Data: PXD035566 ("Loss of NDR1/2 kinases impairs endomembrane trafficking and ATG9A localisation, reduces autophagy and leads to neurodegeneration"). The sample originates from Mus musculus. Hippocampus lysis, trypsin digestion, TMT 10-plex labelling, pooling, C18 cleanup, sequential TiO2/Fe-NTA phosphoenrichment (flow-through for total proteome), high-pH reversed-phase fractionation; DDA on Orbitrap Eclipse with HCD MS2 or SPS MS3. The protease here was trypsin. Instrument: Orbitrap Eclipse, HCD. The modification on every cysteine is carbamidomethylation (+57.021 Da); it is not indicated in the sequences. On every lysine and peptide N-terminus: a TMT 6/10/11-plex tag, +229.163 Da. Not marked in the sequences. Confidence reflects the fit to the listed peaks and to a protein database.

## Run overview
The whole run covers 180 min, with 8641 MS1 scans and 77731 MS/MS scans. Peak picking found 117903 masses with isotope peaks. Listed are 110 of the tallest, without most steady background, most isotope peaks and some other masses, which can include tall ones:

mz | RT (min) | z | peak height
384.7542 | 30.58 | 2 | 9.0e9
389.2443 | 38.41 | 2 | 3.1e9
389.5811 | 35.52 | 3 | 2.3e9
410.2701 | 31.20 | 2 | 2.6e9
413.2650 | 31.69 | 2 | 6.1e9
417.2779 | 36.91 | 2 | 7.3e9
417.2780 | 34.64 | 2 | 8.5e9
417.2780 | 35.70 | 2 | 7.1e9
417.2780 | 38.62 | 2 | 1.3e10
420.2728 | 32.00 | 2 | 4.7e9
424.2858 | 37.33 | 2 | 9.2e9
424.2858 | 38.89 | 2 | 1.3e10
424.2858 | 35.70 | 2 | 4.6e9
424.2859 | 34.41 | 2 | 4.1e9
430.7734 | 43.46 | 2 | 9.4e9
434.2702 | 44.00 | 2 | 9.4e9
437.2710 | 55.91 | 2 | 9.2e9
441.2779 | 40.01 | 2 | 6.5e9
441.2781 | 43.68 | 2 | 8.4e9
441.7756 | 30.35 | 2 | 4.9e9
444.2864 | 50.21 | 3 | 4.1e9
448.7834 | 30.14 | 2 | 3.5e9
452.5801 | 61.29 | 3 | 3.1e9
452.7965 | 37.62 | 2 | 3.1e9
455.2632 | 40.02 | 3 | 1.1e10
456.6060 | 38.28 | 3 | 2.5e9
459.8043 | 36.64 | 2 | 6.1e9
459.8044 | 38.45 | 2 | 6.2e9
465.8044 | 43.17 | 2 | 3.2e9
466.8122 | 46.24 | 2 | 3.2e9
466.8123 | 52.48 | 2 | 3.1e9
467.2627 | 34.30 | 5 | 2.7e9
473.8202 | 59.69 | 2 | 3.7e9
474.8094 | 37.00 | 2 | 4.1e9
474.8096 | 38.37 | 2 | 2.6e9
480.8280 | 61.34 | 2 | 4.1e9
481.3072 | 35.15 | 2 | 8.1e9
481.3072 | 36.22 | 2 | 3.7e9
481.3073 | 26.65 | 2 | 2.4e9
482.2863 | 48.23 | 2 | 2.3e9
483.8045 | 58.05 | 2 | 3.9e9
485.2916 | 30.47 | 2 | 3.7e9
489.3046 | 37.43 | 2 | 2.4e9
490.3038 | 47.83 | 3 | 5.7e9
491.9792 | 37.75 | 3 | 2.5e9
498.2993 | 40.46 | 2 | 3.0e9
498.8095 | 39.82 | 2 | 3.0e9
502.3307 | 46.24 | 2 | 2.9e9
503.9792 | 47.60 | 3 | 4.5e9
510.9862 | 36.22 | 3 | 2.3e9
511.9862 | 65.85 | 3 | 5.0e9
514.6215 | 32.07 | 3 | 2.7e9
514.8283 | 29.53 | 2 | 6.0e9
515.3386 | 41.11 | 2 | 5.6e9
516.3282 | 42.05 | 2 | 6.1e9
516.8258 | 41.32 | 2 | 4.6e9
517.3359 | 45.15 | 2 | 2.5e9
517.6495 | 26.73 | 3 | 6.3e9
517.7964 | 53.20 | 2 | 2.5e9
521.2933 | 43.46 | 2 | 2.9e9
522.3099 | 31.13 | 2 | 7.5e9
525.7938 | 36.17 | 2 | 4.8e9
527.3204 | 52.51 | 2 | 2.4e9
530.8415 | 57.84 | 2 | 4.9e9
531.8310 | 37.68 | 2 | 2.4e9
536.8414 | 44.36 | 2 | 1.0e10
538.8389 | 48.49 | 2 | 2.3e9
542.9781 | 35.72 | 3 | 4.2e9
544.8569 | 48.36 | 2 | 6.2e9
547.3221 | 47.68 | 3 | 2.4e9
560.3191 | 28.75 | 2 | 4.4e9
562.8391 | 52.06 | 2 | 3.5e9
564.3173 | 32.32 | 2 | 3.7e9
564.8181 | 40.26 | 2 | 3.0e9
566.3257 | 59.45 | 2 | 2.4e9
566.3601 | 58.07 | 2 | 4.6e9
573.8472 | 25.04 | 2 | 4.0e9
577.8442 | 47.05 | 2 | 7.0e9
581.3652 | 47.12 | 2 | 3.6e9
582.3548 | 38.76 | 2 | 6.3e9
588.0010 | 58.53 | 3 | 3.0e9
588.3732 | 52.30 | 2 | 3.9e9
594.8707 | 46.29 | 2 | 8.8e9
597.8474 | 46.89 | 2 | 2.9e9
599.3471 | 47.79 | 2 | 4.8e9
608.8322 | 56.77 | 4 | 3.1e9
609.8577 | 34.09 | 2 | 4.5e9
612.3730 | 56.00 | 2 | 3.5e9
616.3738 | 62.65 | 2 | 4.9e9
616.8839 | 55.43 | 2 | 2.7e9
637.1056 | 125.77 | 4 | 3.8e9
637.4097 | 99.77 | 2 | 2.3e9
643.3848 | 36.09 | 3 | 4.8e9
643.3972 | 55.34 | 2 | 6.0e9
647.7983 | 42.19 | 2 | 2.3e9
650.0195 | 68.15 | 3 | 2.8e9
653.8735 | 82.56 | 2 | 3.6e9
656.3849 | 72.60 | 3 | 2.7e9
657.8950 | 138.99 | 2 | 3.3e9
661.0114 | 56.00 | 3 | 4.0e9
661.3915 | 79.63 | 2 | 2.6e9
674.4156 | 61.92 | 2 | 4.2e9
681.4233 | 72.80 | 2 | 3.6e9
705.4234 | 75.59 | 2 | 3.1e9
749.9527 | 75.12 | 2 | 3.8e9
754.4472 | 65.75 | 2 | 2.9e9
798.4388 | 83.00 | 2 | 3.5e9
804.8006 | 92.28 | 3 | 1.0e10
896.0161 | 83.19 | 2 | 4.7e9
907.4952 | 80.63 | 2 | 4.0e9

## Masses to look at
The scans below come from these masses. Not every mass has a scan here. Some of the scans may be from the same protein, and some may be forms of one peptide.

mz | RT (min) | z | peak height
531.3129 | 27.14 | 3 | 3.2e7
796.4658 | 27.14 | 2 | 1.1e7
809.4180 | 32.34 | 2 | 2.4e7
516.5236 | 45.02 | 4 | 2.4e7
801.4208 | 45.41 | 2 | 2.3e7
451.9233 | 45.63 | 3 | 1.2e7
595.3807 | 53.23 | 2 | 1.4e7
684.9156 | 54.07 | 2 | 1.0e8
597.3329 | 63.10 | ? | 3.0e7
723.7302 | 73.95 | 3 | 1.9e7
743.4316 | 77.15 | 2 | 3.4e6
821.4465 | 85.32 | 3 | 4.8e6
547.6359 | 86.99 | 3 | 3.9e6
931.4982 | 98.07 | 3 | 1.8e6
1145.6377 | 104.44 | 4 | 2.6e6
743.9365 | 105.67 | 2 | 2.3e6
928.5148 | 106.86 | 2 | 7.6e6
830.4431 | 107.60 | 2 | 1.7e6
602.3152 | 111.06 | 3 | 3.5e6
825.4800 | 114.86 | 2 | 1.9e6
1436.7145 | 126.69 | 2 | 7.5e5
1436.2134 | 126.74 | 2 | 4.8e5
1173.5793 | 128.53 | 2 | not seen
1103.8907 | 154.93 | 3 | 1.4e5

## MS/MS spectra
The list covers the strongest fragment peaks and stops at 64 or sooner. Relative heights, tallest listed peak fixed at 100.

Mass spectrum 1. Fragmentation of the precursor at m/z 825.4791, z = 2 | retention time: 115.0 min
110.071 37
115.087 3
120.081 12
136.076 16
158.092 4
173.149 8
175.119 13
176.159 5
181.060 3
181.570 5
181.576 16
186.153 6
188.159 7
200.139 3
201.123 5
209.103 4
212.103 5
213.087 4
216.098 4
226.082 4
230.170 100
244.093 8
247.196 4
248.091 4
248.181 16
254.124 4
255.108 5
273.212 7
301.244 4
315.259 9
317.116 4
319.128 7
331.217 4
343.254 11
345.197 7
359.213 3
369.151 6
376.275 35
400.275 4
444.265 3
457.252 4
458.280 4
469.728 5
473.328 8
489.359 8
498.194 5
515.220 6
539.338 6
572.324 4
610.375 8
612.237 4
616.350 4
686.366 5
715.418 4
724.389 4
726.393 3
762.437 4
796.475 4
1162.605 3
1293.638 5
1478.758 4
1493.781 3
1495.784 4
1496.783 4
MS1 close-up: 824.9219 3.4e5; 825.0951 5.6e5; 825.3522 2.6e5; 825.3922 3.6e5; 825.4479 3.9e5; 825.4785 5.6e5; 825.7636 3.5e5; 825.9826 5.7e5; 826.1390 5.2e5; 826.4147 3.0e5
Best match: LGSEVLMSDLK
Probability correct: 90%
Protein: SLIT and NTRK-like protein 1 (Slitrk1, Q810C1)
Ion assignments: intact tag 230.170, a1 315.259, b1 343.254, y1 376.275, b2 400.275, y2 489.359, b4 616.350, b5 715.418

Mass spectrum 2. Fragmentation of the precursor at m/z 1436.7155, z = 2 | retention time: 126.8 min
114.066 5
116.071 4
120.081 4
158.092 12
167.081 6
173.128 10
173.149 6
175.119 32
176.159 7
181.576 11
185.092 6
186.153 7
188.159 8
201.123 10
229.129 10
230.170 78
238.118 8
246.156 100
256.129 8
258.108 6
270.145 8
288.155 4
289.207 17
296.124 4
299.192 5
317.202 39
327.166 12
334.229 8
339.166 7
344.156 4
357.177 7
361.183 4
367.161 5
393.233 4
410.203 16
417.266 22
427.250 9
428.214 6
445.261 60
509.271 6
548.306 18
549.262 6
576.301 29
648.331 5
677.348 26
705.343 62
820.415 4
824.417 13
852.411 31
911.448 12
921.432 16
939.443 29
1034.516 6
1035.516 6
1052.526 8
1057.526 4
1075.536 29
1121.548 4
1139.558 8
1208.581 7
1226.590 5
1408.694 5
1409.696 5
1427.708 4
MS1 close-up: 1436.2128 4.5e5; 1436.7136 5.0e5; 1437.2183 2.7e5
Best match: SQMEFSISSLSIQEPSAATVTSDAR at M+1
Probability correct: 99%
Protein: Uncharacterized protein C1orf198 homolog (Q8C3W1)
Ion assignments: immonium F 120.081, y1-NH3 158.092, internal PS-H2O 167.081, internal SI-CO 173.128, y1 175.119, internal PS 185.092, internal SI 201.123, y2-NH3 229.129, intact tag 230.170, internal PSA-H2O 238.118, y2 246.156, internal PSA 256.129, internal QE 258.108, internal SIS-H2O 270.145, internal SIS 288.155, a1 289.207, b1 317.202, internal PSAA 327.166, y3-NH3 344.156, y3 361.183, a2 417.266, b2-H2O 427.250, internal PSAAT 428.214, b2 445.261, a3 548.306, y5 549.262, b3 576.301, y6 648.331, a4 677.348, b4 705.343, y8 820.415, a5 824.417, b5 852.411, a6 911.448, b6-H2O 921.432, b6 939.443, b7-H2O 1034.516, b7-H2O 13C 1035.516, b7 1052.526, y11-H2O 1057.526, y11 1075.536, b8-H2O 1121.548, b8 1139.558, b9-H2O 1208.581, b9 1226.590, b11-H2O 1408.694, b11-H2O 13C 1409.696, prec-NH3(2+) 1427.708

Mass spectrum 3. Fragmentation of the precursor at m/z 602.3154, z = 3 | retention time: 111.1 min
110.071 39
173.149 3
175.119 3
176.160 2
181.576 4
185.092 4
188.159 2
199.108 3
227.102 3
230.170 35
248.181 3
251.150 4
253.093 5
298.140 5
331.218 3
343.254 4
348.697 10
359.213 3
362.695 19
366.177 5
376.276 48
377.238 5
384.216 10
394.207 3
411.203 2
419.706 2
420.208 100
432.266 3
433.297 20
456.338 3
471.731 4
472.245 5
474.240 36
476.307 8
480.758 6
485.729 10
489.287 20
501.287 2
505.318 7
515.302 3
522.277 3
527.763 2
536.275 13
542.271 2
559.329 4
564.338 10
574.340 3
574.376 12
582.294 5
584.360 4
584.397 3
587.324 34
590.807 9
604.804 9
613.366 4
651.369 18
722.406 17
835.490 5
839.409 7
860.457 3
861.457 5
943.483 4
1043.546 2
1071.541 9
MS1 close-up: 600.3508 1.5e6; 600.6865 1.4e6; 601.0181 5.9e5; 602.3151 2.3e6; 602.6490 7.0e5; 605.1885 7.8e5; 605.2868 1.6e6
Best match: EDLHDMLASMGK
Probability correct: 99%
Protein: a variant or close relative of Myosin regulatory light chain 12B (Myl12b, Q3THE2)
Ion assignments: immonium H 110.071, intact tag 230.170, internal LH 251.150, internal HD 253.093, a1 331.218, b1 359.213, b4(2+) 362.695, internal DLH 366.177, y1 376.276, b5-H2O(2+) 411.203, b5(2+) 420.208, y2 433.297, b2 474.240, b6(2+) 485.729, b7(2+) 542.271, a3 559.329, y3 564.338, b3 587.324, y4 651.369, y5 722.406, y6 835.490, b5 839.409

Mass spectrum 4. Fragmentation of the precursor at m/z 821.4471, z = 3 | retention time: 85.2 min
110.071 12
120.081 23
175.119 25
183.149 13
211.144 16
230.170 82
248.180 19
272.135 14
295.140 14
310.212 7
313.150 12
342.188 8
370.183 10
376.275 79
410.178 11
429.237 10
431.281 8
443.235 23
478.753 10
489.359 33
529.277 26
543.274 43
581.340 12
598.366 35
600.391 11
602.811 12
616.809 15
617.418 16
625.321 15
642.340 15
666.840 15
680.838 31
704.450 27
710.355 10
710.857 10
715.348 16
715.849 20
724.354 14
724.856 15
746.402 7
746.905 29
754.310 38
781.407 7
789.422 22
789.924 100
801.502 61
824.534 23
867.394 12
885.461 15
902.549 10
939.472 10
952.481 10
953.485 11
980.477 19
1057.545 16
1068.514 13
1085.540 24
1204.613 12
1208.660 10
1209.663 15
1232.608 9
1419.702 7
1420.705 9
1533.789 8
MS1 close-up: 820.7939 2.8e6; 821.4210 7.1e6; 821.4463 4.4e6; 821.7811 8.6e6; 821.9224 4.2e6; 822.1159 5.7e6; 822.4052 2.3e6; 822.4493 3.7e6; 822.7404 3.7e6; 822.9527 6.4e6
Best match: SREGPEAEFQSLTPSQIK
Probability correct: 99%
Protein: Uncharacterized protein C1orf198 homolog (Q8C3W1)
Ion assignments: immonium F 120.081, intact tag 230.170, internal PSQ-H2O 295.140, internal PSQ 313.150, y1 376.275, b6(2+) 443.235, b7(2+) 478.753, y2 489.359, b8(2+) 543.274, y3-NH3 600.391, b9(2+) 616.809, y3 617.418, b4-NH3 642.340, b10(2+) 680.838, y4 704.450, b11-H2O(2+) 715.348, b11-H2O(2+) 13C 715.849, b11(2+) 724.354, b11(2+) 13C 724.856, y5 801.502, b6 885.461, y6 902.549, b7-NH3 939.472, a8 1057.545, b8-NH3 1068.514, b8 1085.540, a9 1204.613, b9 1232.608

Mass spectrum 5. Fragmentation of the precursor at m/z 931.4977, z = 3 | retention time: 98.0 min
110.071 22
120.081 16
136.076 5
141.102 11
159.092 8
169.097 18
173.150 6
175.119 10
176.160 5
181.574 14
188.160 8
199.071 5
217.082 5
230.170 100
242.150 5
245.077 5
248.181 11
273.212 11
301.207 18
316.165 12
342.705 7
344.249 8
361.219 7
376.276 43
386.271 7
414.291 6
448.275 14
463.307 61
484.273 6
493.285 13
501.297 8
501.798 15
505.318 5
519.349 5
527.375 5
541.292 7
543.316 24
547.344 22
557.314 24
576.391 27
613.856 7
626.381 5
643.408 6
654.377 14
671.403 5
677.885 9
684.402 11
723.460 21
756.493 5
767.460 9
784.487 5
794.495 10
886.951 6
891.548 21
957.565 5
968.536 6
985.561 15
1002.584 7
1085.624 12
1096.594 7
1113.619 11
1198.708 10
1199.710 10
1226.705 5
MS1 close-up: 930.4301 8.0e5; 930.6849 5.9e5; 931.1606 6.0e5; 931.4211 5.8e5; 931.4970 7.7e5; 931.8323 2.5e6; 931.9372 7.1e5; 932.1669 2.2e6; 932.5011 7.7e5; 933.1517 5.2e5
Best match: RN(deam)GLLSNQLQSSEDEPAFISK
Probability correct: 99%
Protein: A-type voltage-gated potassium channel KCND2 (Kcnd2, Q9Z0V2)
Ion assignments: immonium F 120.081, internal PA-CO 141.102, internal PA 169.097, internal SE-H2O 199.071, internal SE 217.082, intact tag 230.170, b2-H2O(2+) 242.150, internal ED 245.077, internal PAF 316.165, y1 376.276, b1 386.271, y2 463.307, b2-NH3 484.273, b7(2+) 493.285, b2 501.297, y7-H2O(2+) 501.798, b3-NH3 541.292, b8(2+) 557.314, y3 576.391, b9(2+) 613.856, a4 643.408, b4-NH3 654.377, b4 671.403, b10(2+) 677.885, y4 723.460, a5 756.493, b5-NH3 767.460, b5 784.487, y5 794.495, b14(2+) 886.951, y6 891.548, a7 957.565, b7-NH3 968.536, b7 985.561, y7-H2O 1002.584, a8 1085.624, b8-NH3 1096.594, b8 1113.619, a9 1198.708, a9 13C 1199.710, b9 1226.705

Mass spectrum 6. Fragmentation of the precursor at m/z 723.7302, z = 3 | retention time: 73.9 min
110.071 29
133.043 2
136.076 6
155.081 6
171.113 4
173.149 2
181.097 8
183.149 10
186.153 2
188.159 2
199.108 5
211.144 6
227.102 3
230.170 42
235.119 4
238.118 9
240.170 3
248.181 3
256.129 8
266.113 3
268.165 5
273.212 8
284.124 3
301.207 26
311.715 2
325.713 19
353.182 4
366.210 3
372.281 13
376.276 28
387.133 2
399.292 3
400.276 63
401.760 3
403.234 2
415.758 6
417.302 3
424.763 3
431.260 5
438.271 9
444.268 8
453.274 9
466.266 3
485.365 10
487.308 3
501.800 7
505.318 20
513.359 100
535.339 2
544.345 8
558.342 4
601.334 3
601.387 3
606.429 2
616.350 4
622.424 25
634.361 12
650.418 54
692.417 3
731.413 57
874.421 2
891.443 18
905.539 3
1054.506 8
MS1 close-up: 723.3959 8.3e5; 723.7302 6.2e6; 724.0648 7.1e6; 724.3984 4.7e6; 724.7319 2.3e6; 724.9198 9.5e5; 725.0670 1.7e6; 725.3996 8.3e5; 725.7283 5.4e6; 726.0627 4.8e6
Best match: AVLHPTGPLYCPEEK
Probability correct: 99%
Protein: Mitochondrial Rho GTPase 1 (Rhot1, Q8BG51)
Ion assignments: immonium H 110.071, immonium C(cam) 133.043, immonium Y 136.076, internal GP 155.081, internal PT-CO 171.113, internal PT-H2O 181.097, internal PL-CO 183.149, internal PT 199.108, internal PL 211.144, internal PE 227.102, intact tag 230.170, internal HP 235.119, internal PTG-H2O 238.118, internal PTG 256.129, internal GPL 268.165, a1 273.212, b1 301.207, b4(2+) 325.713, internal PTGP 353.182, y4(2+) 366.210, a2 372.281, y1 376.276, internal CPE 387.133, b2 400.276, b6-H2O(2+) 415.758, b6(2+) 424.763, b7-H2O(2+) 444.268, b7(2+) 453.274, internal PTGPL 466.266, a3 485.365, y2-H2O 487.308, b8(2+) 501.800, y2 505.318, b3 513.359, b9(2+) 558.342, y3-H2O 616.350, a4 622.424, y3 634.361, b4 650.418, y4 731.413, y5-NH3 874.421, y5 891.443, b7 905.539, y6 1054.506

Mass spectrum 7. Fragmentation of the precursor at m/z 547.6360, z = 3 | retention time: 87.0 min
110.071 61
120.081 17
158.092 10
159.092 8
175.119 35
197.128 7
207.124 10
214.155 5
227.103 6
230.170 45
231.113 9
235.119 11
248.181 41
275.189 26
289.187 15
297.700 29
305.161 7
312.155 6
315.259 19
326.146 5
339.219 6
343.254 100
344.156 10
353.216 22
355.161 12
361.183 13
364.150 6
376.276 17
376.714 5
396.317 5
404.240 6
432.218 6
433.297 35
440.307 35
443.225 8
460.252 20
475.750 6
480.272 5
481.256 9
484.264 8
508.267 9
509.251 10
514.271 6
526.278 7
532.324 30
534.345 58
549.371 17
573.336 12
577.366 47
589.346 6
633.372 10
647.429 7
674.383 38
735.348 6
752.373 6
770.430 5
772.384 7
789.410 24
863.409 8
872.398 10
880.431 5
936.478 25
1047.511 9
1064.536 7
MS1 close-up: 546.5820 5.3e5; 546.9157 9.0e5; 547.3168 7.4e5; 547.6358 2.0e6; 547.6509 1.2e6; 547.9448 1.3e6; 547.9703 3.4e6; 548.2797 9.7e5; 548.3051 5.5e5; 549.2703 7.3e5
Best match: LPHQFDTLVGER
Probability correct: 99%
Protein: ATP-dependent translocase ABCB1 (Abcb1a, P21447) (or a close relative)
Ion assignments: immonium H 110.071, immonium F 120.081, y1-NH3 158.092, y1 175.119, internal PH-CO 207.124, intact tag 230.170, internal PH 235.119, b3(2+) 289.187, a1 315.259, b1 343.254, y3-NH3 344.156, b4(2+) 353.216, y3 361.183, internal FDT 364.150, b2 440.307, y4-NH3 443.225, y4 460.252, b6-NH3(2+) 475.750, b6(2+) 484.264, b7-NH3(2+) 526.278, a3 549.371, y5 573.336, b3 577.366, y6 674.383, y7-NH3 772.384, y7 789.410, y8 936.478, y9-NH3 1047.511, y9 1064.536

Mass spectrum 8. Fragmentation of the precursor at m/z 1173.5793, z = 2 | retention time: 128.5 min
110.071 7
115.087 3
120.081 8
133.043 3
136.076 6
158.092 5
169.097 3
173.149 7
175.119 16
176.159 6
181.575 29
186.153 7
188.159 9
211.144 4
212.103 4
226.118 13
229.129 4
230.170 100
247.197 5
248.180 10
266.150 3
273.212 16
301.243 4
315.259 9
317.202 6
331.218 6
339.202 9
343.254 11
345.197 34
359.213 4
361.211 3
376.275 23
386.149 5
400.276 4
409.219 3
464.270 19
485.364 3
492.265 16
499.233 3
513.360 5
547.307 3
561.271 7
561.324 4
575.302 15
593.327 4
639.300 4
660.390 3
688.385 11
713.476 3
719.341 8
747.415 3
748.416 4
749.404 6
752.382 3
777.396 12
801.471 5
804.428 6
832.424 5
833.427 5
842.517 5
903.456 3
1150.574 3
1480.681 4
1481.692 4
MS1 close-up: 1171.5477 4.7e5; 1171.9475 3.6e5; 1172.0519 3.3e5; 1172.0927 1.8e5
Best match: DFM(ox)LLSNEEICPQLYAR at M+2
Probability correct: 70%
Not ruled out: anything else (30%)
Protein: SLIT and NTRK-like protein 1 (Slitrk1, Q810C1), if the peptide is right
Ion assignments: immonium F 120.081, immonium C(cam) 133.043, immonium Y 136.076, y1-NH3 158.092, y1 175.119, y2-NH3 229.129, intact tag 230.170, a1 317.202, internal PQL 339.202, b1 345.197, internal CPQ 386.149, y3 409.219, a2 464.270, b2 492.265, internal ICPQ 499.233, b3-CH4SO 575.302, b3 639.300, b4-CH4SO 688.385, y6 747.415, y6 13C 748.416, b4 752.382, b5-CH4SO 801.471

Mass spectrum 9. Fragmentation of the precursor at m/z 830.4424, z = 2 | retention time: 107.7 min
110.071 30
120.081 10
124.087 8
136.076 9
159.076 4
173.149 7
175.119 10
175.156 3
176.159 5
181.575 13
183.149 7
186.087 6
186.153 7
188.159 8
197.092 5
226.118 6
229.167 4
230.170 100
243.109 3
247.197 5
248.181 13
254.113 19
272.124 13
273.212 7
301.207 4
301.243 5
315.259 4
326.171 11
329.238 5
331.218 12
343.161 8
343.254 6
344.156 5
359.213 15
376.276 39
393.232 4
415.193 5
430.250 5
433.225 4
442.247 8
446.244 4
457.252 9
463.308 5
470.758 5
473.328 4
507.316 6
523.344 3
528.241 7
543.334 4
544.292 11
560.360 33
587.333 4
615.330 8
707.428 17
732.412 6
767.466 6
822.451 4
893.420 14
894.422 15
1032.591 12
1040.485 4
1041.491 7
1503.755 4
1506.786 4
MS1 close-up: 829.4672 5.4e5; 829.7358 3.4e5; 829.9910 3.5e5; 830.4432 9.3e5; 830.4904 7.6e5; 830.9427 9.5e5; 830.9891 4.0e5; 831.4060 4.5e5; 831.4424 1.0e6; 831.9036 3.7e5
Best match: EANAYDFIMK
Probability correct: 99%
Protein: ATP-dependent translocase ABCB1 (Abcb1a, P21447) (or a close relative)
Ion assignments: immonium F 120.081, immonium Y 136.076, intact tag 230.170, a1 331.218, b1 359.213, y1 376.276, b2 430.250, y2 507.316, b3 544.292, a4 587.333, b4 615.330, y4 767.466, b6 893.420, b6 13C 894.422, b7 1040.485

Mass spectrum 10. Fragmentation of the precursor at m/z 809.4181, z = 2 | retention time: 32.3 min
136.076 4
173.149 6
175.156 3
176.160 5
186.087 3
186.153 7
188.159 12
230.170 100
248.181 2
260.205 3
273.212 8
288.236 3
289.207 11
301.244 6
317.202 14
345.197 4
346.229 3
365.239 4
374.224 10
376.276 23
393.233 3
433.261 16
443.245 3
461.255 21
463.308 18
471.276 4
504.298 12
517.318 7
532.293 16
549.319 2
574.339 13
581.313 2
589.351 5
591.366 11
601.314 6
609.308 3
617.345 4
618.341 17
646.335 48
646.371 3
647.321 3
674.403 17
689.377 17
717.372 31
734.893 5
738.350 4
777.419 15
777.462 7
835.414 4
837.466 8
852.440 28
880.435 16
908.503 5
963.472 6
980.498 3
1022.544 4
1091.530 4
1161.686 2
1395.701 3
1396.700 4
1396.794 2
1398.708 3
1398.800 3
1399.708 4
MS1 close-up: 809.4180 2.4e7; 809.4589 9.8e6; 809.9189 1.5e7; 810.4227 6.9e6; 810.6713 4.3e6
Best match: SGSANAYM(ox)QSK
Probability correct: 99%
Protein: A-type voltage-gated potassium channel KCND2 (Kcnd2, Q9Z0V2)
Ion assignments: immonium Y 136.076, intact tag 230.170, a1 289.207, b1 317.202, a2 346.229, b2 374.224, y1 376.276, a3 433.261, b3-H2O 443.245, b3 461.255, y2 463.308, a4 504.298, b4 532.293, y3-NH3 574.339, y3 591.366, a5 618.341, b5 646.335, y4-CH4SO 674.403, a6 689.377, b6 717.372, prec-CH4SO(2+) 777.419, y5-CH4SO 837.466, a7 852.440, b7 880.435, y6-CH4SO 908.503, b8-CH4SO 963.472, y7-CH4SO 1022.544, b9-CH4SO 1091.530

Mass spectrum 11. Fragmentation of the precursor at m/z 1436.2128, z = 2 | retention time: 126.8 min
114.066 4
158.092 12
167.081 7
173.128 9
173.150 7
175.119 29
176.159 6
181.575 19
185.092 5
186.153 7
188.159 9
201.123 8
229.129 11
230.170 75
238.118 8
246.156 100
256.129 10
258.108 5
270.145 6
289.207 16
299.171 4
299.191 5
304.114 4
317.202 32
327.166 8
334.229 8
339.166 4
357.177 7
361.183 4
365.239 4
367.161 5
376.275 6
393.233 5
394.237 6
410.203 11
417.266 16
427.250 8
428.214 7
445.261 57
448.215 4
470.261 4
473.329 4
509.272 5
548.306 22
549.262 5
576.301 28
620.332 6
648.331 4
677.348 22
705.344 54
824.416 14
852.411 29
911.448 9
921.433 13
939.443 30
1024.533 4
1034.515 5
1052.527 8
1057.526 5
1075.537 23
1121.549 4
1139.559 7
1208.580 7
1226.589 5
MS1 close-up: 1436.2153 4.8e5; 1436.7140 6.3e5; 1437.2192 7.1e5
Best match: SQMEFSISSLSIQEPSAATVTSDAR
Probability correct: 99%
Protein: Uncharacterized protein C1orf198 homolog (Q8C3W1)
Ion assignments: y1-NH3 158.092, internal PS-H2O 167.081, internal SI-CO 173.128, y1 175.119, internal PS 185.092, internal SI 201.123, y2-NH3 229.129, intact tag 230.170, internal PSA-H2O 238.118, y2 246.156, internal PSA 256.129, internal QE 258.108, a1 289.207, internal TSD 304.114, b1 317.202, internal PSAA 327.166, y3 361.183, a2 417.266, b2-H2O 427.250, internal PSAAT 428.214, b2 445.261, y4 448.215, a3 548.306, y5 549.262, b3 576.301, y6 648.331, a4 677.348, b4 705.344, a5 824.416, b5 852.411, a6 911.448, b6-H2O 921.433, b6 939.443, a7 1024.533, b7-H2O 1034.515, b7 1052.527, y11-H2O 1057.526, y11 1075.537, b8-H2O 1121.549, b8 1139.559, b9-H2O 1208.580, b9 1226.589

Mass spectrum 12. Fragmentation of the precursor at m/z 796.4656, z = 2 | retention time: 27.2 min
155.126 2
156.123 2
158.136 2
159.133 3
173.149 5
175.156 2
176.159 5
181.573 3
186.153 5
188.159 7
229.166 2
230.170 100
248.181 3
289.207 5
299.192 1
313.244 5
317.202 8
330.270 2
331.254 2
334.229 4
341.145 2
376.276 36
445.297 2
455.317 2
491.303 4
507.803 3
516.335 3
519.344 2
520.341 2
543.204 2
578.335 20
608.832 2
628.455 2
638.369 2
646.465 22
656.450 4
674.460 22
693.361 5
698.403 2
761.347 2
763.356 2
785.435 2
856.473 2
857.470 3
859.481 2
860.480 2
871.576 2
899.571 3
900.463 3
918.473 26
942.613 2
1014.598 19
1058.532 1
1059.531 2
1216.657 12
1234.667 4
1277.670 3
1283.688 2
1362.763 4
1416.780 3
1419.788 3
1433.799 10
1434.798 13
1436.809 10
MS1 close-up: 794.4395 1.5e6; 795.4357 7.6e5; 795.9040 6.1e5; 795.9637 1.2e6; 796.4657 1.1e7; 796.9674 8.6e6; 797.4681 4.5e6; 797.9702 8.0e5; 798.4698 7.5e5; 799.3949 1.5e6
Best match: SKPQDSDK
Probability correct: 99%
Protein: Guided entry of tail-anchored proteins factor CAMLG (Camlg, P49070)
Ion assignments: intact tag 230.170, a1 289.207, b1 317.202, internal PQD 341.145, y1 376.276, internal KP 455.317, y2 491.303, b5(2+) 507.803, internal PQDSD 543.204, y3 578.335, b7(2+) 608.832, y7(2+) 638.369, a2 646.465, b2-H2O 656.450, b2 674.460, y4 693.361, internal KPQD 698.403, a4 871.576, b4 899.571, y6-H2O 900.463, y6 918.473, b5 1014.598, b7 1216.657

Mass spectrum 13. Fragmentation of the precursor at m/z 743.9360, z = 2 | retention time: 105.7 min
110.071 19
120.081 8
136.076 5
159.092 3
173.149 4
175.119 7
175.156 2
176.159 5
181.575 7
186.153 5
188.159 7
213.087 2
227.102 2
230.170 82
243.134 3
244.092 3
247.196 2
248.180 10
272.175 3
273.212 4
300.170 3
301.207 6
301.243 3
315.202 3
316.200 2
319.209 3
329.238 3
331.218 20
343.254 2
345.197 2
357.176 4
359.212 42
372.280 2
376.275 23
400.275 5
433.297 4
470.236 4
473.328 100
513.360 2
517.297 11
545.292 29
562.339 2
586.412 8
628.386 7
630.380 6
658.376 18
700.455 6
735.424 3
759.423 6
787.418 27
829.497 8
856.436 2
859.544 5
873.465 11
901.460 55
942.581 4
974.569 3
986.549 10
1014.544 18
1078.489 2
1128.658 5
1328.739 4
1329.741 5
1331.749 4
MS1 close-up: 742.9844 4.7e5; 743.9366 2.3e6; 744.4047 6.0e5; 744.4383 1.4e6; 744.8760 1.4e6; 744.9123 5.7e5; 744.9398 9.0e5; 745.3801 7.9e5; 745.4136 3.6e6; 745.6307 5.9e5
Best match: EWLENIPK
Probability correct: 99%
Protein: SLIT and NTRK-like protein 1 (Slitrk1, Q810C1)
Ion assignments: immonium W 159.092, intact tag 230.170, internal LE 243.134, internal EN 244.092, internal WL-CO 272.175, internal WL 300.170, a1 331.218, internal LEN 357.176, b1 359.212, y1 376.275, y2 473.328, a2 517.297, b2 545.292, y3 586.412, a3 630.380, b3 658.376, y4 700.455, prec-NH3(2+) 735.424, a4 759.423, b4 787.418, y5 829.497, a5 873.465, b5 901.460, y6 942.581, a6 986.549, b6 1014.544, y7 1128.658

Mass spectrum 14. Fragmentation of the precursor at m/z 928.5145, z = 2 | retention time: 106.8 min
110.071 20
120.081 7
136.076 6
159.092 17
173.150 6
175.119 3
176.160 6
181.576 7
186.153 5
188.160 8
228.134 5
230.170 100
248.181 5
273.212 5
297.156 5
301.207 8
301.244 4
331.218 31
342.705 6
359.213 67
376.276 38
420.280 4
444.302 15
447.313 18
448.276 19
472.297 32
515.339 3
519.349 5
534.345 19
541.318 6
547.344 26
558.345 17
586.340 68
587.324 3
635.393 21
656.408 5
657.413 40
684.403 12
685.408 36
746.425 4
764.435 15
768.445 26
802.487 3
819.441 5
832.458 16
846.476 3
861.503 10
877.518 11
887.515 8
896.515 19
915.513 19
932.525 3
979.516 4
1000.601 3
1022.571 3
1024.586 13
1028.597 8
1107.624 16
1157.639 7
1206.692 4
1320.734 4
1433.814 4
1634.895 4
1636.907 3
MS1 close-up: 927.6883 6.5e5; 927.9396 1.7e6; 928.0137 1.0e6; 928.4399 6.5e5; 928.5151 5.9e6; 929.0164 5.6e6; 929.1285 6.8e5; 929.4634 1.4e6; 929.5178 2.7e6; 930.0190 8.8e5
Best match: ELNVM(ox)FIETSAK
Probability correct: 99%
Protein: Ras-related protein Rab-6A (Rab6a, P35279)
Ion assignments: immonium F 120.081, internal LN 228.134, intact tag 230.170, a1 331.218, b1 359.213, y1 376.276, a2 444.302, y2 447.313, b2 472.297, y3 534.345, a3 558.345, b3 586.340, y4 635.393, a4 657.413, b4 685.408, y5-H2O 746.425, y5 764.435, b5-CH4SO 768.445, y6 877.518, prec-CH4SO(2+) 896.515, b6-CH4SO 915.513, b6 979.516, y7 1024.586, b7-CH4SO 1028.597, y8-CH4SO 1107.624, b8-CH4SO 1157.639, y9-CH4SO 1206.692, y10-CH4SO 1320.734, y11-CH4SO 1433.814

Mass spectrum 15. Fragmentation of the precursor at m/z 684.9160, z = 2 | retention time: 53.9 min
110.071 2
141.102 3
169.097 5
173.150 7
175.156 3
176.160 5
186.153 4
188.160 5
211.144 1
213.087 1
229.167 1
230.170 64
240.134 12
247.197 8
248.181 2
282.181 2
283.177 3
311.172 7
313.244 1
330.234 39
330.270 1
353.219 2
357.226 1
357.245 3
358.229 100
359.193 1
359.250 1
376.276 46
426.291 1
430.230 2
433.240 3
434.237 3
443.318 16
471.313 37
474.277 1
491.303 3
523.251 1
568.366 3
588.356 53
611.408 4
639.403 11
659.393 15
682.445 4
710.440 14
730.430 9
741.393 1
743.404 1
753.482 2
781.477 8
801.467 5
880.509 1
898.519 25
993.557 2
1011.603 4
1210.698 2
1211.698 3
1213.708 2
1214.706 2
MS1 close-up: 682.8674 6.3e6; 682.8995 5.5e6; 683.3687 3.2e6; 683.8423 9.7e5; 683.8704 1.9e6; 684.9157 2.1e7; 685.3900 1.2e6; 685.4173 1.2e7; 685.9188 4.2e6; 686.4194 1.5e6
Best match: QLPAAAPDK
Probability correct: 99%
Protein: cAMP-regulated phosphoprotein 19 (Arpp19, P56212)
Ion assignments: internal PA-CO 141.102, internal PA 169.097, internal LP 211.144, internal PD 213.087, intact tag 230.170, internal PAA 240.134, internal LPA 282.181, internal PAAA 311.172, a1 330.234, internal LPAA 353.219, b1 358.229, y1-NH3 359.250, y1 376.276, a2 443.318, b2 471.313, y2-NH3 474.277, y2 491.303, internal PAAAPD 523.251, b3 568.366, y3 588.356, a4 611.408, b4 639.403, y4 659.393, a5 682.445, b5 710.440, y5 730.430, a6 753.482, b6 781.477, y6 801.467, y7-H2O 880.509, y7 898.519, b8 993.557, y8 1011.603

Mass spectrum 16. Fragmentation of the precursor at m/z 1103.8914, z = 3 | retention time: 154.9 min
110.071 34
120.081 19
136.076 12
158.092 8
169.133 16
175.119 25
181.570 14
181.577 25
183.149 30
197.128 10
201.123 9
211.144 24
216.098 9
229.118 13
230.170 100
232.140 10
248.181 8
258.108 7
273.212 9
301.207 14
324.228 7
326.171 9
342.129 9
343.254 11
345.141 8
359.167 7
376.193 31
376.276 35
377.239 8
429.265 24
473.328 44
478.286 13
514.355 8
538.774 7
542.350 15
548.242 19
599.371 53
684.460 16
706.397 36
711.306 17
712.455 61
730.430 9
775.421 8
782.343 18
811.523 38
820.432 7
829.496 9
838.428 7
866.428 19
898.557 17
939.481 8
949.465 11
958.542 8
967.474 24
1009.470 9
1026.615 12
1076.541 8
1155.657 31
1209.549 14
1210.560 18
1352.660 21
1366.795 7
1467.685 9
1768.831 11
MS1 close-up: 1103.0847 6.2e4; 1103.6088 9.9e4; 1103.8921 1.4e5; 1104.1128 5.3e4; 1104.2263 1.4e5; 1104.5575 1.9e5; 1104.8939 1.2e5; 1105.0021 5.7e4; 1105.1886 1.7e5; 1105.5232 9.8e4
Best match: AQLGIVSQEPILFDCSIAENIAYGDNSR
Probability correct: 99%
Protein: ATP-dependent translocase ABCB1 (Abcb1a, P21447) (or a close relative)
Ion assignments: immonium F 120.081, immonium Y 136.076, y1-NH3 158.092, y1 175.119, intact tag 230.170, a1 273.212, b1 301.207, internal PIL 324.228, internal SQE 345.141, y3-NH3 359.167, y3 376.193, b2 429.265, a3 514.355, b3 542.350, y5 548.242, b4 599.371, a5 684.460, y6 711.306, b5 712.455, y7 782.343, b6 811.523, b7 898.557, y9 1009.470, b8 1026.615, b9 1155.657, y11 1209.549, y11 13C 1210.560
Probably mixed in: FTLDCTHPVEDGIMDAANFEQFLQER, 3+, precursor 1104.86. Ions: b2 478.286, b4 706.397, y6 820.432, b5 866.428, b6 967.474, y11 1352.660, y12 1467.685, y15 1768.831

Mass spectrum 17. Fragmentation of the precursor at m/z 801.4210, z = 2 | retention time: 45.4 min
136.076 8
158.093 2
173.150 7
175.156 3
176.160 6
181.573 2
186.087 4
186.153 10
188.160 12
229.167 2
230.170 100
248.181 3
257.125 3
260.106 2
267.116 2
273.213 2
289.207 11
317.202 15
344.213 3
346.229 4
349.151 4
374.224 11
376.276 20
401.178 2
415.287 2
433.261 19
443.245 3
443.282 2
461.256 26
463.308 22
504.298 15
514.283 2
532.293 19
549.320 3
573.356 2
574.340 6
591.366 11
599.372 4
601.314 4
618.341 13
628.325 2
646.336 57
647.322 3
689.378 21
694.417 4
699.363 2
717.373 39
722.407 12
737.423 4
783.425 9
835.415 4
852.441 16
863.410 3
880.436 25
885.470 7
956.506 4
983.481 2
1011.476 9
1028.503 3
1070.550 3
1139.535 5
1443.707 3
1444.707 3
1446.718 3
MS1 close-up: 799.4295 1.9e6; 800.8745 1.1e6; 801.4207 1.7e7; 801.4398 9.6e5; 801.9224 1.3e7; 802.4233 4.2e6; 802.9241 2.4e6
Compared with scan 10, this peptide measures about 15.99 Da lighter. Recurring here: that scan's b3, b4, b5, b6, b7, y1, y2 and y3.
Best match: SGSANAYMQSK
Probability correct: 99%
Protein: A-type voltage-gated potassium channel KCND2 (Kcnd2, Q9Z0V2)
Ion assignments: immonium Y 136.076, internal AN-CO 158.093, internal AN 186.087, intact tag 230.170, internal ANA 257.125, internal MQ 260.106, a1 289.207, b1 317.202, a2 346.229, internal NAY 349.151, b2 374.224, y1 376.276, a3 433.261, b3 461.256, y2 463.308, a4 504.298, b4-H2O 514.283, b4 532.293, y3-H2O 573.356, y3-NH3 574.340, y3 591.366, a5 618.341, b5-H2O 628.325, b5 646.336, a6 689.378, b6-H2O 699.363, b6 717.373, y4 722.407, a7 852.441, b7-NH3 863.410, b7 880.436, y5 885.470, y6 956.506, a8 983.481, b8 1011.476, y7 1070.550, b9 1139.535

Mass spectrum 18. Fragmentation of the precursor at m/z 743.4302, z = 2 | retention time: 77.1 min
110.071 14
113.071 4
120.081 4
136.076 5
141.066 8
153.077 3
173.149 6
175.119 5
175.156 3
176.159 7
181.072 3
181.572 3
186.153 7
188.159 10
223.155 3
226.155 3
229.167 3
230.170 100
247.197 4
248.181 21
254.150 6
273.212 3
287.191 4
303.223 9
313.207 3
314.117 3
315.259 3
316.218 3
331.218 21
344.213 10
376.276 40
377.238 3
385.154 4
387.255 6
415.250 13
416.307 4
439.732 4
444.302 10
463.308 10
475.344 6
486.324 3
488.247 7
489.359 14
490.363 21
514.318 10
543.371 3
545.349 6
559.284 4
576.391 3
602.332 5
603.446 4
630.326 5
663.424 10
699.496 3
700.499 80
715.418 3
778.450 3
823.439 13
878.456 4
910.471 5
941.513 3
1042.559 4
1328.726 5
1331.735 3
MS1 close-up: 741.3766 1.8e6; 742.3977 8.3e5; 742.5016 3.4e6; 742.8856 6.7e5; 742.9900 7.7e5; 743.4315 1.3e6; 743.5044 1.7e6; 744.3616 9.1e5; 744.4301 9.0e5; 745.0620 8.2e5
Best match: TITYDSLSK
Probability correct: 99%
Protein: Leucine-rich repeat transmembrane protein FLRT3 (Flrt3, Q8BGT1)
Ion assignments: immonium Y 136.076, intact tag 230.170, a1 303.223, b1 331.218, y1 376.276, a2 416.307, b2 444.302, y2 463.308, b3 545.349, y3 576.391, y4 663.424, y5 778.450, b5 823.439, b6 910.471, y6 941.513, y7 1042.559

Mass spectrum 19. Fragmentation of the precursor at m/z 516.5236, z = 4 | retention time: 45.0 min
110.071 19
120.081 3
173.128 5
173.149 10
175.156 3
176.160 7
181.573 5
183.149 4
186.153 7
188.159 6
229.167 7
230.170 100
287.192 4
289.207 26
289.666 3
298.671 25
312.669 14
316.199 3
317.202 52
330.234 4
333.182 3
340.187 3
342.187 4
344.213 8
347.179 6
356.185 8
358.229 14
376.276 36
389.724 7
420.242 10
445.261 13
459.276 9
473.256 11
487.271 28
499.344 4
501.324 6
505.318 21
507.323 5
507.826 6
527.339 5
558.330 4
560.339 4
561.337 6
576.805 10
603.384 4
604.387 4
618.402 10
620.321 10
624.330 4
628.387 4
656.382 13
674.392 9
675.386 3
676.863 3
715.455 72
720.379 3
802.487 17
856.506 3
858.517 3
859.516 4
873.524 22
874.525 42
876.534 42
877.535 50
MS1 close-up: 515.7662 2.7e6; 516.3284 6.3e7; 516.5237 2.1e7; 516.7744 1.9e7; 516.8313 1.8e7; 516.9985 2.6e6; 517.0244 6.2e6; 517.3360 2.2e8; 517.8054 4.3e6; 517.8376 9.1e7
Best match: QEHSISPTDFCRK
Probability correct: 99%
Protein: Mitochondrial Rho GTPase 1 (Rhot1, Q8BG51)
Ion assignments: immonium H 110.071, immonium F 120.081, intact tag 230.170, b3(2+) 312.669, a1 330.234, b4-H2O(2+) 347.179, b4(2+) 356.185, b1 358.229, y1 376.276, y4(2+) 420.242, a2 459.276, b2 487.271, y7(2+) 576.805, y8(2+) 620.321, b3 624.330, y3-H2O 674.392, y3-NH3 675.386, y9(2+) 676.863, y10(2+) 720.379

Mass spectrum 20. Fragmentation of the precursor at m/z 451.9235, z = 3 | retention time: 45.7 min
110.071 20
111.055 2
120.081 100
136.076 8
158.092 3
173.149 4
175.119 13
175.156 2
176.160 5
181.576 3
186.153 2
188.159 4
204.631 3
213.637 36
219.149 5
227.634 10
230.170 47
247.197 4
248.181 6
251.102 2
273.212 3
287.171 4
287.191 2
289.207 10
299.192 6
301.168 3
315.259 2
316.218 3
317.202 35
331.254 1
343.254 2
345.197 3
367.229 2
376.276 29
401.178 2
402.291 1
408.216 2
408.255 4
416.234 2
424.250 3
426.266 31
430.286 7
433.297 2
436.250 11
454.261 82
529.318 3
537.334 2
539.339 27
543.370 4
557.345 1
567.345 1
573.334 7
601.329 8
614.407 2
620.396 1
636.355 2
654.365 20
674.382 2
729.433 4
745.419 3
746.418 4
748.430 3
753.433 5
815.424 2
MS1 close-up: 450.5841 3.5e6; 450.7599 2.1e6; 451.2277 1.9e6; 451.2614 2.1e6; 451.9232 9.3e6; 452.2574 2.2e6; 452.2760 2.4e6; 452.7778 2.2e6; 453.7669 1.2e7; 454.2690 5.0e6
Best match: SHFVDYK
Probability correct: 99%
Protein: SLIT and NTRK-like protein 1 (Slitrk1, Q810C1)
Ion assignments: immonium H 110.071, immonium F 120.081, immonium Y 136.076, b2(2+) 227.634, intact tag 230.170, a1 289.207, b3(2+) 301.168, b1 317.202, y1 376.276, b5(2+) 408.216, a2 426.266, b2-H2O 436.250, b2 454.261, y2 539.339, a3 573.334, b3 601.329, y3-H2O 636.355, y3 654.365, y4 753.433, b5 815.424

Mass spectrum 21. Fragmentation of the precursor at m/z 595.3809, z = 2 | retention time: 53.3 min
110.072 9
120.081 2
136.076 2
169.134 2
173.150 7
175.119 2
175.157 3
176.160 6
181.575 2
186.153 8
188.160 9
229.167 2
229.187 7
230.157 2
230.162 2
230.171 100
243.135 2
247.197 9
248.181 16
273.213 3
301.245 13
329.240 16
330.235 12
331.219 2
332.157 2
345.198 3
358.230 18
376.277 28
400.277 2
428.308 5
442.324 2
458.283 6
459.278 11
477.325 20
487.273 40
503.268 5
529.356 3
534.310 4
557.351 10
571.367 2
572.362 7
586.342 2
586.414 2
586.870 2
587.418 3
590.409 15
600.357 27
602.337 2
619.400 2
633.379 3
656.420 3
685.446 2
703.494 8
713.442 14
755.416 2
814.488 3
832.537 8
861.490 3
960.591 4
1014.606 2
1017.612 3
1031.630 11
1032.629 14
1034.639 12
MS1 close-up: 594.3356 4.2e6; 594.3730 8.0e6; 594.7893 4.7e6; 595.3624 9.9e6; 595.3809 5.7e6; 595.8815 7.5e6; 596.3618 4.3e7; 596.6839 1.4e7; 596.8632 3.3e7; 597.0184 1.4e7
Best match: AGEILTK
Probability correct: 95%
Protein: ATP-dependent translocase ABCB1 (Abcb1a, P21447) (or a close relative)
Ion assignments: intact tag 230.171, a1 273.213, a2 330.235, b2 358.230, y1 376.277, a3 459.278, y2 477.325, b3 487.273, a4 572.362, prec-NH3(2+) 586.870, y3 590.409, b4 600.357, a5 685.446, y4 703.494, b5 713.442, b6 814.488, y5 832.537

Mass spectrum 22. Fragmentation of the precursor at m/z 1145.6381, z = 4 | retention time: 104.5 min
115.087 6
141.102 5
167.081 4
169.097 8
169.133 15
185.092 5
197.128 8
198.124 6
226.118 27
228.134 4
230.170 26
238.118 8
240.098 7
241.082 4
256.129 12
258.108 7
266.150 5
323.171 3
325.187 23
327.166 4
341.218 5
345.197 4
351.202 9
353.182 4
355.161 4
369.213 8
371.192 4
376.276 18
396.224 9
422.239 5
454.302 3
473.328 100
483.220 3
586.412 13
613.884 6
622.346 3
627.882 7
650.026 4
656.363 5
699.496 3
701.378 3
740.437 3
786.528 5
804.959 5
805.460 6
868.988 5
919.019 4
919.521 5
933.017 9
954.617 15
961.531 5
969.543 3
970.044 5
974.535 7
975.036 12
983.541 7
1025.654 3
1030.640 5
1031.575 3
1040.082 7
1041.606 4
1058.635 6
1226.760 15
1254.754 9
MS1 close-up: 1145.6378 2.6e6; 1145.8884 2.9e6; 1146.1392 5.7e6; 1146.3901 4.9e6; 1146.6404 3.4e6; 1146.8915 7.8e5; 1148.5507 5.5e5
Best match: DREAKPVPQEQQTLPSVSAEQEVPQPVQAPASLLPK
Probability correct: 90%
Protein: Uncharacterized protein C1orf198 homolog (Q8C3W1)
Ion assignments: internal AP-CO 141.102, internal PS-H2O 167.081, internal AP 169.097, internal PV-CO 169.133, internal PS 185.092, internal PV 197.128, internal PQ-CO 198.124, internal PQ 226.118, internal VQ 228.134, intact tag 230.170, internal PAS-H2O 238.118, internal QE-H2O 240.098, internal PAS 256.129, internal QE 258.108, internal PQP 323.171, internal VPQ 325.187, internal APAS 327.166, b1 345.197, internal PQE 355.161, internal PASL 369.213, internal PSVS 371.192, y1 376.276, internal PVQA 396.224, internal PVPQ 422.239, y2 473.328, internal PQEQ 483.220, y3 586.412, b12(3+) 622.346, b7(2+) 627.882, y4 699.496, b4 701.378, b9(2+) 740.437, y5 786.528, b10(2+) 804.959, b10(2+) 13C 805.460, b11(2+) 868.988, b12(2+) 933.017, y7 954.617, b13-H2O(2+) 974.535, b13-NH3(2+) 975.036, b13(2+) 983.541, y8 1025.654, a5 1030.640, b14-NH3(2+) 1031.575, b14(2+) 1040.082, b5-NH3 1041.606, b5 1058.635, a7 1226.760, b7 1254.754

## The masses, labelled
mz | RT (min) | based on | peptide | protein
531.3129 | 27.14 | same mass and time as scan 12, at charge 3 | SKPQDSDK | Camlg
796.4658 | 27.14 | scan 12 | SKPQDSDK | Camlg
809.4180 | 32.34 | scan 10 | SGSANAYM(ox)QSK | Kcnd2
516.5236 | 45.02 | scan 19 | QEHSISPTDFCRK | Rhot1
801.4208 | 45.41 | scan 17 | SGSANAYMQSK | Kcnd2
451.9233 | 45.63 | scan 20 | SHFVDYK | Slitrk1
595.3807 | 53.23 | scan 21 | AGEILTK | Abcb1a (or a close relative)
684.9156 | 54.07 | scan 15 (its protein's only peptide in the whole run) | QLPAAAPDK | Arpp19 (rests on one peptide)
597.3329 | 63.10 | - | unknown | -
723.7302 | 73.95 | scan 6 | AVLHPTGPLYCPEEK | Rhot1
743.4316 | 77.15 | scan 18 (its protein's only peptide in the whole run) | TITYDSLSK | Flrt3 (rests on one peptide)
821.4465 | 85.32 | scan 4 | SREGPEAEFQSLTPSQIK | Uncharacterized protein C1orf198 homolog (Q8C3W1)
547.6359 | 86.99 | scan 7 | LPHQFDTLVGER | Abcb1a (or a close relative)
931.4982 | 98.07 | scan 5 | RN(deam)GLLSNQLQSSEDEPAFISK | Kcnd2
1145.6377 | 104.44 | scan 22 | DREAKPVPQEQQTLPSVSAEQEVPQPVQAPASLLPK | Uncharacterized protein C1orf198 homolog (Q8C3W1)
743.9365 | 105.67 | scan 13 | EWLENIPK | Slitrk1
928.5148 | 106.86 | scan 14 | ELNVM(ox)FIETSAK | Rab6a
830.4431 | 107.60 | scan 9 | EANAYDFIMK | Abcb1a (or a close relative)
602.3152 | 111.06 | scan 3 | EDLHDMLASMGK | a variant or close relative of Myl12b
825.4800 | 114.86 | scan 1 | LGSEVLMSDLK | Slitrk1
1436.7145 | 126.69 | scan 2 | SQMEFSISSLSIQEPSAATVTSDAR at M+1 | Uncharacterized protein C1orf198 homolog (Q8C3W1)
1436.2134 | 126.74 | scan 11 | SQMEFSISSLSIQEPSAATVTSDAR | Uncharacterized protein C1orf198 homolog (Q8C3W1)
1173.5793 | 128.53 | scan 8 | DFM(ox)LLSNEEICPQLYAR at M+2 (uncertain) | Slitrk1, if the peptide is right
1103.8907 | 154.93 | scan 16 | AQLGIVSQEPILFDCSIAENIAYGDNSR | Abcb1a (or a close relative)

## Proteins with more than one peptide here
- Scans 1, 13 and 20: 3 peptides of SLIT and NTRK-like protein 1 (Slitrk1, Q810C1). These scans cover residues 225-232, 393-399 and 547-557 of its 696 residues. Scan 8 may belong here too.
- Scans 2, 4, 11 and 22: 3 peptides of Uncharacterized protein C1orf198 homolog (Q8C3W1). These scans cover residues 130-154, 199-216 and 237-272 of its 322 residues.
- Scans 5, 10 and 17: 2 peptides of A-type voltage-gated potassium channel KCND2 (Kcnd2, Q9Z0V2). These scans cover residues 438-469 of its 630 residues.
- Scans 6 and 19: 2 peptides of Mitochondrial Rho GTPase 1 (Rhot1, Q8BG51). These scans cover residues 178-192 and 549-561 of its 631 residues.
- Scans 7, 9, 16 and 21: 4 peptides of ATP-dependent translocase ABCB1 (Abcb1a, P21447). These scans cover residues 502-523, 776-782 and 1107-1134 of its 1276 residues. Each could also come from a close relative.